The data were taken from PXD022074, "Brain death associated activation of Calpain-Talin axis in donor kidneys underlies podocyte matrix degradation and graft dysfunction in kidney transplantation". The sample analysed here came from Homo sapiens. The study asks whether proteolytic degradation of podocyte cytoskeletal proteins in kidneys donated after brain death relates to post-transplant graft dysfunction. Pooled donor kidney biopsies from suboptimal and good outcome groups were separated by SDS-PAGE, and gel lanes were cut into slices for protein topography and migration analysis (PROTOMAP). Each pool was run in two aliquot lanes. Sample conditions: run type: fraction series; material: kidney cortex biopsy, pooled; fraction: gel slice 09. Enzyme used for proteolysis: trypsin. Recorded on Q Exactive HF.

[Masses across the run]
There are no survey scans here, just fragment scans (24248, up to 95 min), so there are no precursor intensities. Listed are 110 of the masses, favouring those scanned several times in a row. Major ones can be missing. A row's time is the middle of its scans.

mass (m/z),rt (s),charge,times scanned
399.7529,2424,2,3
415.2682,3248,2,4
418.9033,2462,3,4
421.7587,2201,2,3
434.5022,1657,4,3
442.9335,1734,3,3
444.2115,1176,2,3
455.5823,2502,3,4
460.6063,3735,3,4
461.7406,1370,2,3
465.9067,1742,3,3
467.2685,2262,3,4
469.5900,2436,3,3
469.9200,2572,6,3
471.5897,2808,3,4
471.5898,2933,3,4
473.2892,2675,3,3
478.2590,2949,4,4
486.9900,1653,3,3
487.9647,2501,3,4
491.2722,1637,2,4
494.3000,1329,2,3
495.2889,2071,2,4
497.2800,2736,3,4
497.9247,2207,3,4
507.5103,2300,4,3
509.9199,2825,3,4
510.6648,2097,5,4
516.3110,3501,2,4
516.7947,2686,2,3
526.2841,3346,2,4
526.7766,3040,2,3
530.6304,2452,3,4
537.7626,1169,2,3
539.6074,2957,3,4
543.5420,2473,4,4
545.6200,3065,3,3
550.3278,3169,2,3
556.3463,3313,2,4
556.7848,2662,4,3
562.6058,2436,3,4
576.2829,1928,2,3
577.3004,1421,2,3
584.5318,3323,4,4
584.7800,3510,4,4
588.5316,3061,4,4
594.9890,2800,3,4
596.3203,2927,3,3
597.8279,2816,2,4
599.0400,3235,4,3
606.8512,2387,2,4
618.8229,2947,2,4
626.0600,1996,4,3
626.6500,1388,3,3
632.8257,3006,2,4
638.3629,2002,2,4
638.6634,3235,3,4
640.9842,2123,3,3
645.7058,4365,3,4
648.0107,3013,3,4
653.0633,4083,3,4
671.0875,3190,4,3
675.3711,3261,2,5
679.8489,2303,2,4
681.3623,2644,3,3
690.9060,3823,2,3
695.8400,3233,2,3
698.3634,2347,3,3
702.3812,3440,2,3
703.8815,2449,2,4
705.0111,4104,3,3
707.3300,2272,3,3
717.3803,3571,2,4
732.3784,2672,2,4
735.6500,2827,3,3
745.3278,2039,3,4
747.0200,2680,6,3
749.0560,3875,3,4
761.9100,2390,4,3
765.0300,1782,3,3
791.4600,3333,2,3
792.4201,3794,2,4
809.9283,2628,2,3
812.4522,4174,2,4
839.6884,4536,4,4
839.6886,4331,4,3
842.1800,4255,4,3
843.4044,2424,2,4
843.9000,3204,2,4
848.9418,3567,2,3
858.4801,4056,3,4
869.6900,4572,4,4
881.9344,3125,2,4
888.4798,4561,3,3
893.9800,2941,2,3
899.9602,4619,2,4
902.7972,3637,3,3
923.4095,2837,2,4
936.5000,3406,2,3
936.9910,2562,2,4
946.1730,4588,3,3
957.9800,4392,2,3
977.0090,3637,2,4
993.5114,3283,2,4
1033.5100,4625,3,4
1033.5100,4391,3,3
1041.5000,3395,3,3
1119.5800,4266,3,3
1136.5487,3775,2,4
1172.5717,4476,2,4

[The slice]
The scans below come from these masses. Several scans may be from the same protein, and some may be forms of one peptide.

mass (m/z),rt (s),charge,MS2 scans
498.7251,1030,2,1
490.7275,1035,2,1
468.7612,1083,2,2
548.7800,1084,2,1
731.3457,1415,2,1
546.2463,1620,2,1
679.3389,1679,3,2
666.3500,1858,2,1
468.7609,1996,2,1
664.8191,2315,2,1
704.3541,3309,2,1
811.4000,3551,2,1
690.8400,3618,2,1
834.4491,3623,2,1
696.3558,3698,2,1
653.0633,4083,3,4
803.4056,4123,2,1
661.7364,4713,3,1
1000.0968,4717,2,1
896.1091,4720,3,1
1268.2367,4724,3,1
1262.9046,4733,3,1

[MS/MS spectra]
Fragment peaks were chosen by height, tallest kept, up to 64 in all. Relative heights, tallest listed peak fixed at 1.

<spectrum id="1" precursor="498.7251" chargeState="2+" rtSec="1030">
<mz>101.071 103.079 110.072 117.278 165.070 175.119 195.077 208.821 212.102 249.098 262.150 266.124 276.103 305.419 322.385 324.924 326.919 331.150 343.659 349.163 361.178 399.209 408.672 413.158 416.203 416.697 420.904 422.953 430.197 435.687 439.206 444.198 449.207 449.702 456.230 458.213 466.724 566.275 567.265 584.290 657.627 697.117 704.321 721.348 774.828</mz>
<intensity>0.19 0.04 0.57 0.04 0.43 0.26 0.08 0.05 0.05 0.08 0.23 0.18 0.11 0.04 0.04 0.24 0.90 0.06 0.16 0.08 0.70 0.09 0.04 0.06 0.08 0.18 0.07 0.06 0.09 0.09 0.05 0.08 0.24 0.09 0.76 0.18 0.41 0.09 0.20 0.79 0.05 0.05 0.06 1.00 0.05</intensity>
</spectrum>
Matched peaks:
y1 +R: 175.119
y2 +S: 262.150
y3 +H: 399.209
y4 +G: 456.230
y5 +Q: 584.290
y6 +H: 721.348
y6^2+: 361.178
b2 +M(+15.99)Q: 276.103
b3 +H: 413.158
y4-NH3: 439.206
y5-H2O: 566.275
y5-NH3: 567.265
y6-NH3: 704.321
y7-H2O^2+: 416.203
y7-NH3^2+: 416.697
b2-CH4SO: 212.102
b3-CH4SO: 349.163
precursor-CH4SO^2+: 466.724
internal QH: 266.124
imm(Q): 101.071
imm(H): 110.072
Possible peptides: {"M(+15.99)QHQGHSR": "99%"}

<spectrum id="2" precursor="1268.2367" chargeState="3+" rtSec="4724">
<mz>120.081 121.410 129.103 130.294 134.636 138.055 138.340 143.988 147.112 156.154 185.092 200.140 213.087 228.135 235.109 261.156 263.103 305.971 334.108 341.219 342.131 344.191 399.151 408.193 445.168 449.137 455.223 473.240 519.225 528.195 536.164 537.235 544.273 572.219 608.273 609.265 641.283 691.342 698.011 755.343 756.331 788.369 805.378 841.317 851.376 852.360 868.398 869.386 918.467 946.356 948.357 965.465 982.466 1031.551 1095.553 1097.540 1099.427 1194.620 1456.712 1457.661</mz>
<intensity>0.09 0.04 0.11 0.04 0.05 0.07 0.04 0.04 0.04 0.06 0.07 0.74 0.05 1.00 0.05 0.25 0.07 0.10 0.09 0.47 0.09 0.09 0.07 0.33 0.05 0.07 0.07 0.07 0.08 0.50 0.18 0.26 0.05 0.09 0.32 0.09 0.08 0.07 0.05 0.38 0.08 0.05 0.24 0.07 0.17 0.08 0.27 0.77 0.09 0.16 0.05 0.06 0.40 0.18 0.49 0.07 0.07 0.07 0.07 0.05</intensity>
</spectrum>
Matched peaks:
y1 +K: 147.112
y2 +N: 261.156
y3 +M(+15.99): 408.193
y4 +E: 537.235
y5 +A: 608.273
y6 +F: 755.343
y7 +N: 869.386
y8 +L: 982.466
y9 +L: 1095.553
y10 +V: 1194.620
y12 +DF: 1456.712
b2 +NI: 228.135
b3 +L: 341.219
b8: 868.398
b9 +P: 965.465
y1-H2O: 129.103
y3-CH4SO: 344.191
y4-CH4SO: 473.240
y4-H2O: 519.225
y5-CH4SO: 544.273
y6-CH4SO: 691.342
y7-NH3: 852.360
y8-CH4SO: 918.467
y9-CH4SO: 1031.551
b8-NH3: 851.376
a2: 200.140
internal PD-CO: 185.092
internal PD: 213.087
internal DF-CO: 235.109
internal DF: 263.103
internal DSM: 334.108
internal PDE: 342.131
internal PDEG: 399.151
internal DSMD: 449.137
internal PDEGE: 528.195
internal PTDEE: 572.219
imm(F): 120.081
Possible peptides: {"NILPDEGEPTDEETTGDISDSMDFVLLNFAEM(+15.99)NK": "90%"}

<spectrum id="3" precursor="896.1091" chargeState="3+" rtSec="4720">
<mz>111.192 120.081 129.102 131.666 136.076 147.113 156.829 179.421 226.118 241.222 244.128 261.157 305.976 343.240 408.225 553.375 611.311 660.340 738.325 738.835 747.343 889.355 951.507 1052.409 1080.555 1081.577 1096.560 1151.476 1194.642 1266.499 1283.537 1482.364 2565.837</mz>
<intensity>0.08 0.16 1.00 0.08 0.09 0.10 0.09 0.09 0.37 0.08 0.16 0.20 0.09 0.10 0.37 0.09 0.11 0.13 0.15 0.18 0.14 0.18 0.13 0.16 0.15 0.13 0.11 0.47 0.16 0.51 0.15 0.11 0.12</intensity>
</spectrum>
Matched peaks:
y1 +K: 147.113
y2 +N: 261.157
y3 +F: 408.225
y8: 951.507
y9 +E: 1080.555
b7: 889.355
b8 +Y: 1052.409
b9 +V: 1151.476
b10 +D: 1266.499
b12^2+ +KV: 747.343
y1-H2O: 129.102
y2-NH3: 244.128
b12-H2O^2+: 738.325
b12-NH3^2+: 738.835
imm(F): 120.081
imm(Y): 136.076
Possible peptides: {"C(+39.99)YPDRVDYVDKVLETTVEIFNK": "35%"}

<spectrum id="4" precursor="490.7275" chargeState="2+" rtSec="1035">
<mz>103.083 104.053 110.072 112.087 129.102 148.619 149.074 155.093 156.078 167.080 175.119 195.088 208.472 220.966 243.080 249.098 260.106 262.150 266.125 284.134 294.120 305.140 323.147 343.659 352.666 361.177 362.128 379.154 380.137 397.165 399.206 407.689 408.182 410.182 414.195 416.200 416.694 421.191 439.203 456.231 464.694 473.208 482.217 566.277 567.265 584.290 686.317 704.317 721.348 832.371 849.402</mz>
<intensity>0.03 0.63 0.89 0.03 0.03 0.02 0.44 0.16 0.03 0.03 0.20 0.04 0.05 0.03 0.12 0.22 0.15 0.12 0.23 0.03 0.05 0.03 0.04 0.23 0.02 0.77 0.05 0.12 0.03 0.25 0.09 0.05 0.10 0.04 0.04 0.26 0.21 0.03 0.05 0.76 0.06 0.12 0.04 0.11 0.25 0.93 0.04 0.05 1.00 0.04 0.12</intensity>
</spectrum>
Relative to scan 1, the neutral mass is about 16.00 Da lighter. Shared peaks include that scan's y1, y2, y3, y4, y5, y6 and y6^2+. Shifted by that mass: that scan's b2 to 260.106, b3 to 397.165.
Matched peaks:
y1 +R: 175.119
y2 +S: 262.150
y3 +H: 399.206
y4 +G: 456.231
y5 +Q: 584.290
y6 +H: 721.348
y6^2+: 361.177
y7 +Q: 849.402
b2 +MQ: 260.106
b3 +H: 397.165
y4-NH3: 439.203
y5-H2O: 566.277
y5-NH3: 567.265
y5-NH3^2+: 284.134
y6-NH3: 704.317
y6-NH3^2+: 352.666
y7-H2O^2+: 416.200
y7-NH3^2+: 416.694
b2-NH3: 243.080
b3-H2O: 379.154
b3-NH3: 380.137
precursor-NH3^2+: 482.217
internal GH: 195.088
internal QH: 266.125
internal HQG: 323.147
imm(M): 104.053
imm(H): 110.072
imm(R-NH3): 112.087
Possible peptides: {"MQHQGHSR": "99%"}

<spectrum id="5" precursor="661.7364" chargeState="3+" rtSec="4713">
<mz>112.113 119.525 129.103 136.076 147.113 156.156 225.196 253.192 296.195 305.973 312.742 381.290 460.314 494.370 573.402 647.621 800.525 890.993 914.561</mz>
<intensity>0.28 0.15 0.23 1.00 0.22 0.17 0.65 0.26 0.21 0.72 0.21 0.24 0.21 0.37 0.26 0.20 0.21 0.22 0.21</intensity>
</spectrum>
Matched peaks:
y1 +K: 147.113
y4 +TVL: 460.314
y5 +L: 573.402
y7 +NI: 800.525
y8 +N: 914.561
b2 +(+26.02)-LL: 253.192
b3 +K: 381.290
b4 +I: 494.370
y1-H2O: 129.103
a1: 112.113
a2: 225.196
imm(Y): 136.076
Possible peptides: {"(+26.02)-LLKIPVDTYNNILTVLK": "85%"}

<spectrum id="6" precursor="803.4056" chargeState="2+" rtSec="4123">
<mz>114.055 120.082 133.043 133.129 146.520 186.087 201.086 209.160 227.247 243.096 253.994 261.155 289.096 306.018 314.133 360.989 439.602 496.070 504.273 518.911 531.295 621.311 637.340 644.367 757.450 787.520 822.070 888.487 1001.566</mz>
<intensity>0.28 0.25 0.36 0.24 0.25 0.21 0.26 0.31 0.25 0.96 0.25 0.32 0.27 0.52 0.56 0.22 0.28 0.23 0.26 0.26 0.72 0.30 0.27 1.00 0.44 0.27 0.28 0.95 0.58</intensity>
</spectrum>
Matched peaks:
y5: 531.295
y6 +L: 644.367
y7 +I: 757.450
y8 +M: 888.487
y9 +L: 1001.566
b2 +NA: 186.087
imm(C(cam)): 133.043
Possible peptides: {"NAC(+57.02)QMLMILGLEGR": "90%"}

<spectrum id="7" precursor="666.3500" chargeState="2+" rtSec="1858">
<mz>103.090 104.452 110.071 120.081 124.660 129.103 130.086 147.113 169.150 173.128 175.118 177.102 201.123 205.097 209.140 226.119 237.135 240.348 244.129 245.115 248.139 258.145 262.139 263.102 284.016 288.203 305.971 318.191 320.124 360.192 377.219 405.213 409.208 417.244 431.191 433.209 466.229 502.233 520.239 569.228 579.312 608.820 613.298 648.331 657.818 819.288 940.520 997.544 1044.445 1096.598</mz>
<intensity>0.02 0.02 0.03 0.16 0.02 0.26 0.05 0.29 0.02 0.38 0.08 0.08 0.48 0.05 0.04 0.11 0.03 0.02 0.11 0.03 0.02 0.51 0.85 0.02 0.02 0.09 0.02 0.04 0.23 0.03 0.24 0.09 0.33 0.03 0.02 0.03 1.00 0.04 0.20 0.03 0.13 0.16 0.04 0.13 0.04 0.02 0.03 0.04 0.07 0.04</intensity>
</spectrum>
Matched peaks: no assignments
Possible peptides: not identified

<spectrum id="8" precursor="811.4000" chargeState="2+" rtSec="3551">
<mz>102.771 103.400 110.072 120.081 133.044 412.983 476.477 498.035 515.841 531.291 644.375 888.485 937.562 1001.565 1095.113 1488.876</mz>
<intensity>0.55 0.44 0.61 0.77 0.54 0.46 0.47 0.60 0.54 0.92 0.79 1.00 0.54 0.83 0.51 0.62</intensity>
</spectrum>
Compared with scan 6, the neutral mass is about 15.99 Da heavier. Shared peaks include that scan's y5, y6, y8 and y9.
Matched peaks:
y5: 531.291
y6 +L: 644.375
y8 +MI: 888.485
y9 +L: 1001.565
imm(C(cam)): 133.044
Possible peptides: {"NAC(+57.02)QM(+15.99)LMILGLEGR": "90%"}

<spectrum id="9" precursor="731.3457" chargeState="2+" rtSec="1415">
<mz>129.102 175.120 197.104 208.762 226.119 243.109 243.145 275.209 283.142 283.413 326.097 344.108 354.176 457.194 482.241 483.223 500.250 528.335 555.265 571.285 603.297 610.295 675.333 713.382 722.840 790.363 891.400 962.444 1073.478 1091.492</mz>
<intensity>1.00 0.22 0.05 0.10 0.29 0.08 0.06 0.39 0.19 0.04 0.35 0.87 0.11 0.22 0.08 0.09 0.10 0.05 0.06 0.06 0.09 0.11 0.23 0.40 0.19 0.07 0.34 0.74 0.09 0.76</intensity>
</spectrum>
Matched peaks:
y1 +R: 175.120
y5: 675.333
y6 +D: 790.363
y7 +T: 891.400
y8 +A: 962.444
y9 +E: 1091.492
y10^2+ +K: 610.295
b3 +AGN: 243.109
b5 +KE: 500.250
b6 +A: 571.285
y9-H2O: 1073.478
b4-NH3: 354.176
b5-H2O: 482.241
b5-NH3: 483.223
precursor-NH3^2+: 722.840
internal NK: 243.145
Possible peptides: {"AGNKEATDEELER": "99%"}

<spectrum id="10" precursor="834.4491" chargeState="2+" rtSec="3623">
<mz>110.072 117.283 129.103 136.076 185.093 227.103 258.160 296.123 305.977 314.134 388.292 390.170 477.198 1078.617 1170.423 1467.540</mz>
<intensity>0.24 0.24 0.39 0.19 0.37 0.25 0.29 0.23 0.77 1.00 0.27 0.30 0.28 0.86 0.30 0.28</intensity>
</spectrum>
Matched peaks:
y3 +KLK: 388.292
y9: 1078.617
b2 +SP: 185.093
b3 +E: 314.134
b4 +Y: 477.198
y1-H2O: 129.103
b3-H2O: 296.123
internal PE: 227.103
imm(Y): 136.076
Possible peptides: {"SPEYLSLFIDDKLK": "90%"}

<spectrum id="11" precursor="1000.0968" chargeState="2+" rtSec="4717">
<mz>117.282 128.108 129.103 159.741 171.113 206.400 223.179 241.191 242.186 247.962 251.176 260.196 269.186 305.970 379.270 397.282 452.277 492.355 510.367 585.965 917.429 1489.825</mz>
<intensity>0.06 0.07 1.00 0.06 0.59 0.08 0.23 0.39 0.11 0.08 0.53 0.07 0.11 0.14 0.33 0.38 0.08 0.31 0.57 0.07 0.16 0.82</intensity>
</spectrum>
Matched peaks:
y2 +LK: 260.196
y13: 1489.825
b2 +(+42.01)-LL: 269.186
b3 +K: 397.282
b4 +I: 510.367
y1-H2O: 129.103
y2-H2O: 242.186
b2-H2O: 251.176
b3-H2O: 379.270
b4-H2O: 492.355
a1: 128.108
a2: 241.191
Possible peptides: {"(+42.01)-LLKIPVDTYNNILTVLK": "35%"}

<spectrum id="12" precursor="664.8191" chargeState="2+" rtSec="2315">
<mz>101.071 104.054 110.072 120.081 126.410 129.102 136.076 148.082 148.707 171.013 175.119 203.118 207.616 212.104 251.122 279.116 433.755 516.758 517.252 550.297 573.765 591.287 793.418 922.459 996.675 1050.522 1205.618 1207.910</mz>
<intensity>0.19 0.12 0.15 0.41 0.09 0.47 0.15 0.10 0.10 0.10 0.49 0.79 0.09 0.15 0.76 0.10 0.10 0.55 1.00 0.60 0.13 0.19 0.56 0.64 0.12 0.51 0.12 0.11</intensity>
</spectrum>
Matched peaks:
y1 +R: 175.119
y4 +VFE: 550.297
y6 +KD: 793.418
y7 +E: 922.459
y8 +Q: 1050.522
y9^2+ +M: 591.287
b2 +FM: 279.116
y8-H2O^2+: 516.758
y8-NH3^2+: 517.252
a2: 251.122
imm(Q): 101.071
imm(M): 104.054
imm(F): 120.081
Possible peptides: {"FMQEKDVFER": "99%"}

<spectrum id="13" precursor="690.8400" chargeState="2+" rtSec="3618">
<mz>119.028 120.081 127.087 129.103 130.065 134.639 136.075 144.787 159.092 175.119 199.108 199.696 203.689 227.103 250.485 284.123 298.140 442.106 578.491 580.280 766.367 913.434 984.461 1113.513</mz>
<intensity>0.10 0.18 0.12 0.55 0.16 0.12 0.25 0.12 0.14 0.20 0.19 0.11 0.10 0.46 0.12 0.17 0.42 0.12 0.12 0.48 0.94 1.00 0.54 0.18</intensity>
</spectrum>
Matched peaks:
y1 +R: 175.119
y5: 580.280
y6 +W: 766.367
y7 +F: 913.434
y8 +A: 984.461
y9 +E: 1113.513
internal PE-CO: 199.108
internal PE: 227.103
internal GPE: 284.123
internal PEA: 298.140
imm(F): 120.081
imm(W): 159.092
Possible peptides: {"LGPEAFWFNSGR": "99%"}

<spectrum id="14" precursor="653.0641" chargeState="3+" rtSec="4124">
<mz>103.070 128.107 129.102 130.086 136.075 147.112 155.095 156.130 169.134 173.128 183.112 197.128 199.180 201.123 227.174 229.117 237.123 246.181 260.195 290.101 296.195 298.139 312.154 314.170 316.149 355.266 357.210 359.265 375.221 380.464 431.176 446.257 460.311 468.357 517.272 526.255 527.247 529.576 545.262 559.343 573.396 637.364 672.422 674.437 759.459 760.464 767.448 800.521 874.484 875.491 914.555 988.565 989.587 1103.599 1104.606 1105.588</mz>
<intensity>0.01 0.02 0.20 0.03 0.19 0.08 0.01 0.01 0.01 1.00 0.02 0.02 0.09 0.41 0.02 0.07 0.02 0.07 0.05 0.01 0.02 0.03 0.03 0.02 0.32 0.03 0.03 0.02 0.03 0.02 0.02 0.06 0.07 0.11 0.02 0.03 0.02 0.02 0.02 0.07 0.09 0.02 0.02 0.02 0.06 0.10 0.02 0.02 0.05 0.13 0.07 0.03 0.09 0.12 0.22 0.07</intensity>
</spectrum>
Compared with scan 5, this peptide measures about 26.02 Da lighter. Recurring here: that scan's y1, y4, y5, y7 and y8. Shifted by that mass: that scan's b2 to 227.174, b3 to 355.266, b4 to 468.357.
Matched peaks:
y1 +K: 147.112
y2 +L: 260.195
y3 +V: 359.265
y4 +T: 460.311
y5 +L: 573.396
y7 +NI: 800.521
y8 +N: 914.555
b2 +LL: 227.174
b3 +K: 355.266
b4 +I: 468.357
y1-H2O: 129.102
y1-NH3: 130.086
b3-H2O^2+: 169.134
a2: 199.180
imm(Y): 136.075
Possible peptides: {"LLKIPVDTYNNILTVLK": "99%"}
Apparently also in the isolation window: SLDLDSIIAEVK (2+, m/z 651.86): b2 201.123, y2 246.181, b3 316.149, y3 375.221, y4 446.257, y5 559.343, y6 672.422, y7 759.459, y8 874.484

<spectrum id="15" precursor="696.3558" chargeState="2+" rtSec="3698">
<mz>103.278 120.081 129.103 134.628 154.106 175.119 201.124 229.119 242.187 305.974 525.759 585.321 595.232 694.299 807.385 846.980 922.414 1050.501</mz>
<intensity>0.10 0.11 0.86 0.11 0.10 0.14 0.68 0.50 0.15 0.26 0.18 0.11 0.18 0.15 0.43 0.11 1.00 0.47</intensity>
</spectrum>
Matched peaks:
y1 +R: 175.119
y4 +EMC(+57.02): 595.232
y5 +V: 694.299
y6 +L: 807.385
y7 +D: 922.414
y8 +K: 1050.501
y8^2+: 525.759
b2 +DI: 229.119
b5 +LKD: 585.321
a2: 201.124
internal LK: 242.187
Possible peptides: {"DILKDLVEMC(+57.02)R": "99%"}

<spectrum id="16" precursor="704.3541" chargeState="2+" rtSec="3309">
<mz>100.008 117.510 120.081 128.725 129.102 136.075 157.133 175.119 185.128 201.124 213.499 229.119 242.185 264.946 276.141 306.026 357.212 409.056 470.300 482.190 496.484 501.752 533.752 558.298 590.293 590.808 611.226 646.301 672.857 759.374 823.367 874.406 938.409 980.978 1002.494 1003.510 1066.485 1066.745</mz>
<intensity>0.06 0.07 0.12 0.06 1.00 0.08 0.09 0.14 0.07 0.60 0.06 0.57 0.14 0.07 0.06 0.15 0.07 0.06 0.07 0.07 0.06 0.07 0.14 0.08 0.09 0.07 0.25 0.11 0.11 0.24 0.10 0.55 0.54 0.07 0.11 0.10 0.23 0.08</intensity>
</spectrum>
Against scan 15, this peptide measures about 16.00 Da heavier. Shared peaks include that scan's b2 and y1. Shifted by that mass, divided by the ion's charge: scan 15's y4 to 611.226, y6 to 823.367, y7 to 938.409, y8 to 1066.485, y8^2+ to 533.752.
Matched peaks:
y1 +R: 175.119
y3 +M(+15.99)C(+57.02): 482.190
y4 +E: 611.226
y6 +LV: 823.367
y7 +D: 938.409
y8 +K: 1066.485
y8^2+: 533.752
y9^2+ +L: 590.293
b2 +DI: 229.119
b4 +LK: 470.300
y5-CH4SO: 646.301
y7-CH4SO: 874.406
y8-CH4SO^2+: 501.752
y9-CH4SO^2+: 558.298
a2: 201.124
internal LK: 242.185
internal LKD: 357.212
Possible peptides: {"DILKDLVEM(+15.99)C(+57.02)R": "99%"}

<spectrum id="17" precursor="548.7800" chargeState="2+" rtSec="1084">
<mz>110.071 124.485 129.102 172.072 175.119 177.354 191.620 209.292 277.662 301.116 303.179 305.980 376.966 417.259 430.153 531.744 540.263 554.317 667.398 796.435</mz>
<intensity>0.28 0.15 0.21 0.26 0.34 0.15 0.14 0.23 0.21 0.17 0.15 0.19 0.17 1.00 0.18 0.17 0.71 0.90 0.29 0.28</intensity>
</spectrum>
Matched peaks:
y1 +R: 175.119
y4 +GGK: 417.259
y5 +H: 554.317
y5^2+: 277.662
y6 +L: 667.398
y7 +E: 796.435
b2 +NG: 172.072
b3 +E: 301.116
b4 +E: 430.153
precursor-NH3^2+: 540.263
imm(H): 110.071
Possible peptides: {"NGEELHGGKR": "99%"}

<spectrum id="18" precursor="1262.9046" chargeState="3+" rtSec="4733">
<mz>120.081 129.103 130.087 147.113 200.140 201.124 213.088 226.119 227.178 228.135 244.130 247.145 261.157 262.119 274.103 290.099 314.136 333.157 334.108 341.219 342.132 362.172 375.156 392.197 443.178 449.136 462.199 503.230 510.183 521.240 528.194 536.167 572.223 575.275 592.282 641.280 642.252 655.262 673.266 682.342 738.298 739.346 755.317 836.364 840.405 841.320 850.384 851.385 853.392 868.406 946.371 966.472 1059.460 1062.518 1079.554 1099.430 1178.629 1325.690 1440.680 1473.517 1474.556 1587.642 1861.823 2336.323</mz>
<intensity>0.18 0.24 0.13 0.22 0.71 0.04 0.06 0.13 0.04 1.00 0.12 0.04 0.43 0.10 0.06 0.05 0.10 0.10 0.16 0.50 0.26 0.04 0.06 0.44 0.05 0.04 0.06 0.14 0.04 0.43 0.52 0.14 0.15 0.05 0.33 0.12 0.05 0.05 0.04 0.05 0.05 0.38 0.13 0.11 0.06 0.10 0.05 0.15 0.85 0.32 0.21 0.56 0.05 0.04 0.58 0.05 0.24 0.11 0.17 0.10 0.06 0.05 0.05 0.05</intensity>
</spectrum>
Against scan 2, the neutral mass is about 16.00 Da lighter. Recurring here: that scan's b2, b3, b8, y1 and y2. Shifted by that mass: that scan's y3 to 392.197, y4 to 521.240, y5 to 592.282, y6 to 739.346, y7 to 853.392.
Matched peaks:
y1 +K: 147.113
y2 +N: 261.157
y3 +M: 392.197
y4 +E: 521.240
y5 +A: 592.282
y6 +F: 739.346
y7 +N: 853.392
y8 +L: 966.472
y9 +L: 1079.554
y10 +V: 1178.629
y11 +F: 1325.690
b2 +NI: 228.135
b3 +L: 341.219
b6 +PDE: 682.342
b8 +GE: 868.406
y1-H2O: 129.103
y1-NH3: 130.087
y2-NH3: 244.130
y4-H2O: 503.230
y7-NH3: 836.364
b8-NH3: 851.385
a2: 200.140
internal IS: 201.124
internal PD: 213.088
internal IL: 227.178
internal FV: 247.145
internal NF: 262.119
internal TGD: 274.103
internal SDS: 290.099
internal PTD: 314.136
internal NFA: 333.157
internal DSM: 334.108
internal PDE: 342.132
internal DFV: 362.172
internal EPTD: 443.178
internal DSMD: 449.136
internal NFAE: 462.199
internal PDEGE: 528.194
internal PTDEE: 572.223
internal PTDEET: 673.266
imm(F): 120.081
Possible peptides: {"NILPDEGEPTDEETTGDISDSMDFVLLNFAEMNK": "90%"}

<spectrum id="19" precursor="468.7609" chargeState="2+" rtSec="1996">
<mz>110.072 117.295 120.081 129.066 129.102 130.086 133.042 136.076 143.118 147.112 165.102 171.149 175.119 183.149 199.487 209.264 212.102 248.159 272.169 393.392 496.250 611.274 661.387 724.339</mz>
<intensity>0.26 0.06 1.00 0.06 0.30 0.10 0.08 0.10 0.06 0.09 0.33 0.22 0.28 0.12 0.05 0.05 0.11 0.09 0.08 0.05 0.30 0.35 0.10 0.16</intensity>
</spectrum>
Matched peaks: no assignments
Possible peptides: none found

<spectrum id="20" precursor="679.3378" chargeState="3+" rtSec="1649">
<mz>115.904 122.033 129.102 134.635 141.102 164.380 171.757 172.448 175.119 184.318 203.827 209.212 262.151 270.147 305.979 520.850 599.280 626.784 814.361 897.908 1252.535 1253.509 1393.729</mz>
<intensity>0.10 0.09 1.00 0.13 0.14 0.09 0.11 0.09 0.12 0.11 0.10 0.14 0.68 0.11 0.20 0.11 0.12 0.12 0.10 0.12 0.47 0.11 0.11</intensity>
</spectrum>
Matched peaks:
y1 +R: 175.119
y2 +S: 262.151
y11: 1252.535
y11^2+: 626.784
y17^2+: 897.908
internal PAT: 270.147
Possible peptides: {"KLPATTATPDSSKTEMDSR": "60%"}

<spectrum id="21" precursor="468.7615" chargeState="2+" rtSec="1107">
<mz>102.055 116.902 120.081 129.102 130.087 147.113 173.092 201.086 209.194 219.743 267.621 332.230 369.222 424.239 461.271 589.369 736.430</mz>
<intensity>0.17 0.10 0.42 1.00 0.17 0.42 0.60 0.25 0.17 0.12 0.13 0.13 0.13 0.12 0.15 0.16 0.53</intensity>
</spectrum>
Matched peaks:
y1 +K: 147.113
y3 +GK: 332.230
y4 +E: 461.271
y5 +K: 589.369
y6 +F: 736.430
b2 +AE: 201.086
y1-H2O: 129.102
y1-NH3: 130.087
y7-H2O^2+: 424.239
a2: 173.092
imm(E): 102.055
imm(F): 120.081
Possible peptides: {"AEFKEGKK": "99%"}

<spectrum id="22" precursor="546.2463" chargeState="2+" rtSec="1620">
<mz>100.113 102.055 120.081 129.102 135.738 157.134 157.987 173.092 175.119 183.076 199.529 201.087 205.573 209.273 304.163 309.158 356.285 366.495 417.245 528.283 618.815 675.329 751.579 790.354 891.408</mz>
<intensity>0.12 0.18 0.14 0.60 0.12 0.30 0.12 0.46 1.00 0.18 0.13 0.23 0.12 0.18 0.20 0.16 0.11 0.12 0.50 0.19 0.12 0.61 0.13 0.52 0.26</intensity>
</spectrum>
Relative to scan 9, the neutral mass is about 370.20 Da lighter. Recurring here: that scan's y1, y5, y6 and y7. Moved by the same mass: scan 9's b6 to 201.087 (b2 here).
Matched peaks:
y1 +R: 175.119
y2 +E: 304.163
y3 +L: 417.245
y5 +EE: 675.329
y6 +D: 790.354
y7 +T: 891.408
b2 +EA: 201.087
b2-H2O: 183.076
a1: 102.055
a2: 173.092
Possible peptides: {"EATDEELER": "99%"}

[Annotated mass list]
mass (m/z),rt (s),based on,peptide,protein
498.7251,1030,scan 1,M(+15.99)QHQGHSR,VPS35
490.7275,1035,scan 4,MQHQGHSR,VPS35
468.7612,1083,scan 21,AEFKEGKK,CUL4A (or a close relative)
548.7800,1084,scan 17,NGEELHGGKR,VPS35
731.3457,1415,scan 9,AGNKEATDEELER,CUL4A
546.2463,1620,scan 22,EATDEELER,CUL4A
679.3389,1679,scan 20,KLPATTATPDSSKTEMDSR (uncertain),"SH3KBP1, if the peptide is right"
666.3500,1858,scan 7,unlabelled,-
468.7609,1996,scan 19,unlabelled,-
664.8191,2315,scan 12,FMQEKDVFER,CUL3
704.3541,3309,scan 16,DILKDLVEM(+15.99)C(+57.02)R,VPS35
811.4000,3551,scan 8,NAC(+57.02)QM(+15.99)LMILGLEGR,CUL3
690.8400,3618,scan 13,LGPEAFWFNSGR,MAN1C1
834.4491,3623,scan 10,SPEYLSLFIDDKLK,CUL3
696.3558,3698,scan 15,DILKDLVEMC(+57.02)R,VPS35
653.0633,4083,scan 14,LLKIPVDTYNNILTVLK,VPS35
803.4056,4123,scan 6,NAC(+57.02)QMLMILGLEGR,CUL3
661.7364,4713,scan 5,(+26.02)-LLKIPVDTYNNILTVLK,VPS35
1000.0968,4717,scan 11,(+42.01)-LLKIPVDTYNNILTVLK (only a guess),"VPS35, if the peptide is right"
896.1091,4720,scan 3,C(+39.99)YPDRVDYVDKVLETTVEIFNK (only a guess),"VPS35, if the peptide is right"
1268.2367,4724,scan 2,NILPDEGEPTDEETTGDISDSMDFVLLNFAEM(+15.99)NK,VPS35
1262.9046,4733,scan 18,NILPDEGEPTDEETTGDISDSMDFVLLNFAEMNK,VPS35

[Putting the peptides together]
- Scans 1, 2, 4, 5, 14, 15, 16, 17 and 18: 5 peptides of Vacuolar protein sorting-associated protein 35 (VPS35, Q96QK1). These scans cover residues 128-138, 159-192, 197-204, 401-417 and 686-695 of its 796 residues. Scans 3 and 11 may belong here too.
- Scans 6, 8, 10 and 12: 3 peptides of Cullin-3 (CUL3, Q13618). These scans cover residues 185-198, 384-397 and 421-430 of its 768 residues.
- Scans 9, 21 and 22: 3 peptides of Cullin-4A (CUL4A, Q13619). These scans cover residues 419-431 and 580-587 of its 759 residues. 1 of the peptides could also come from a close relative.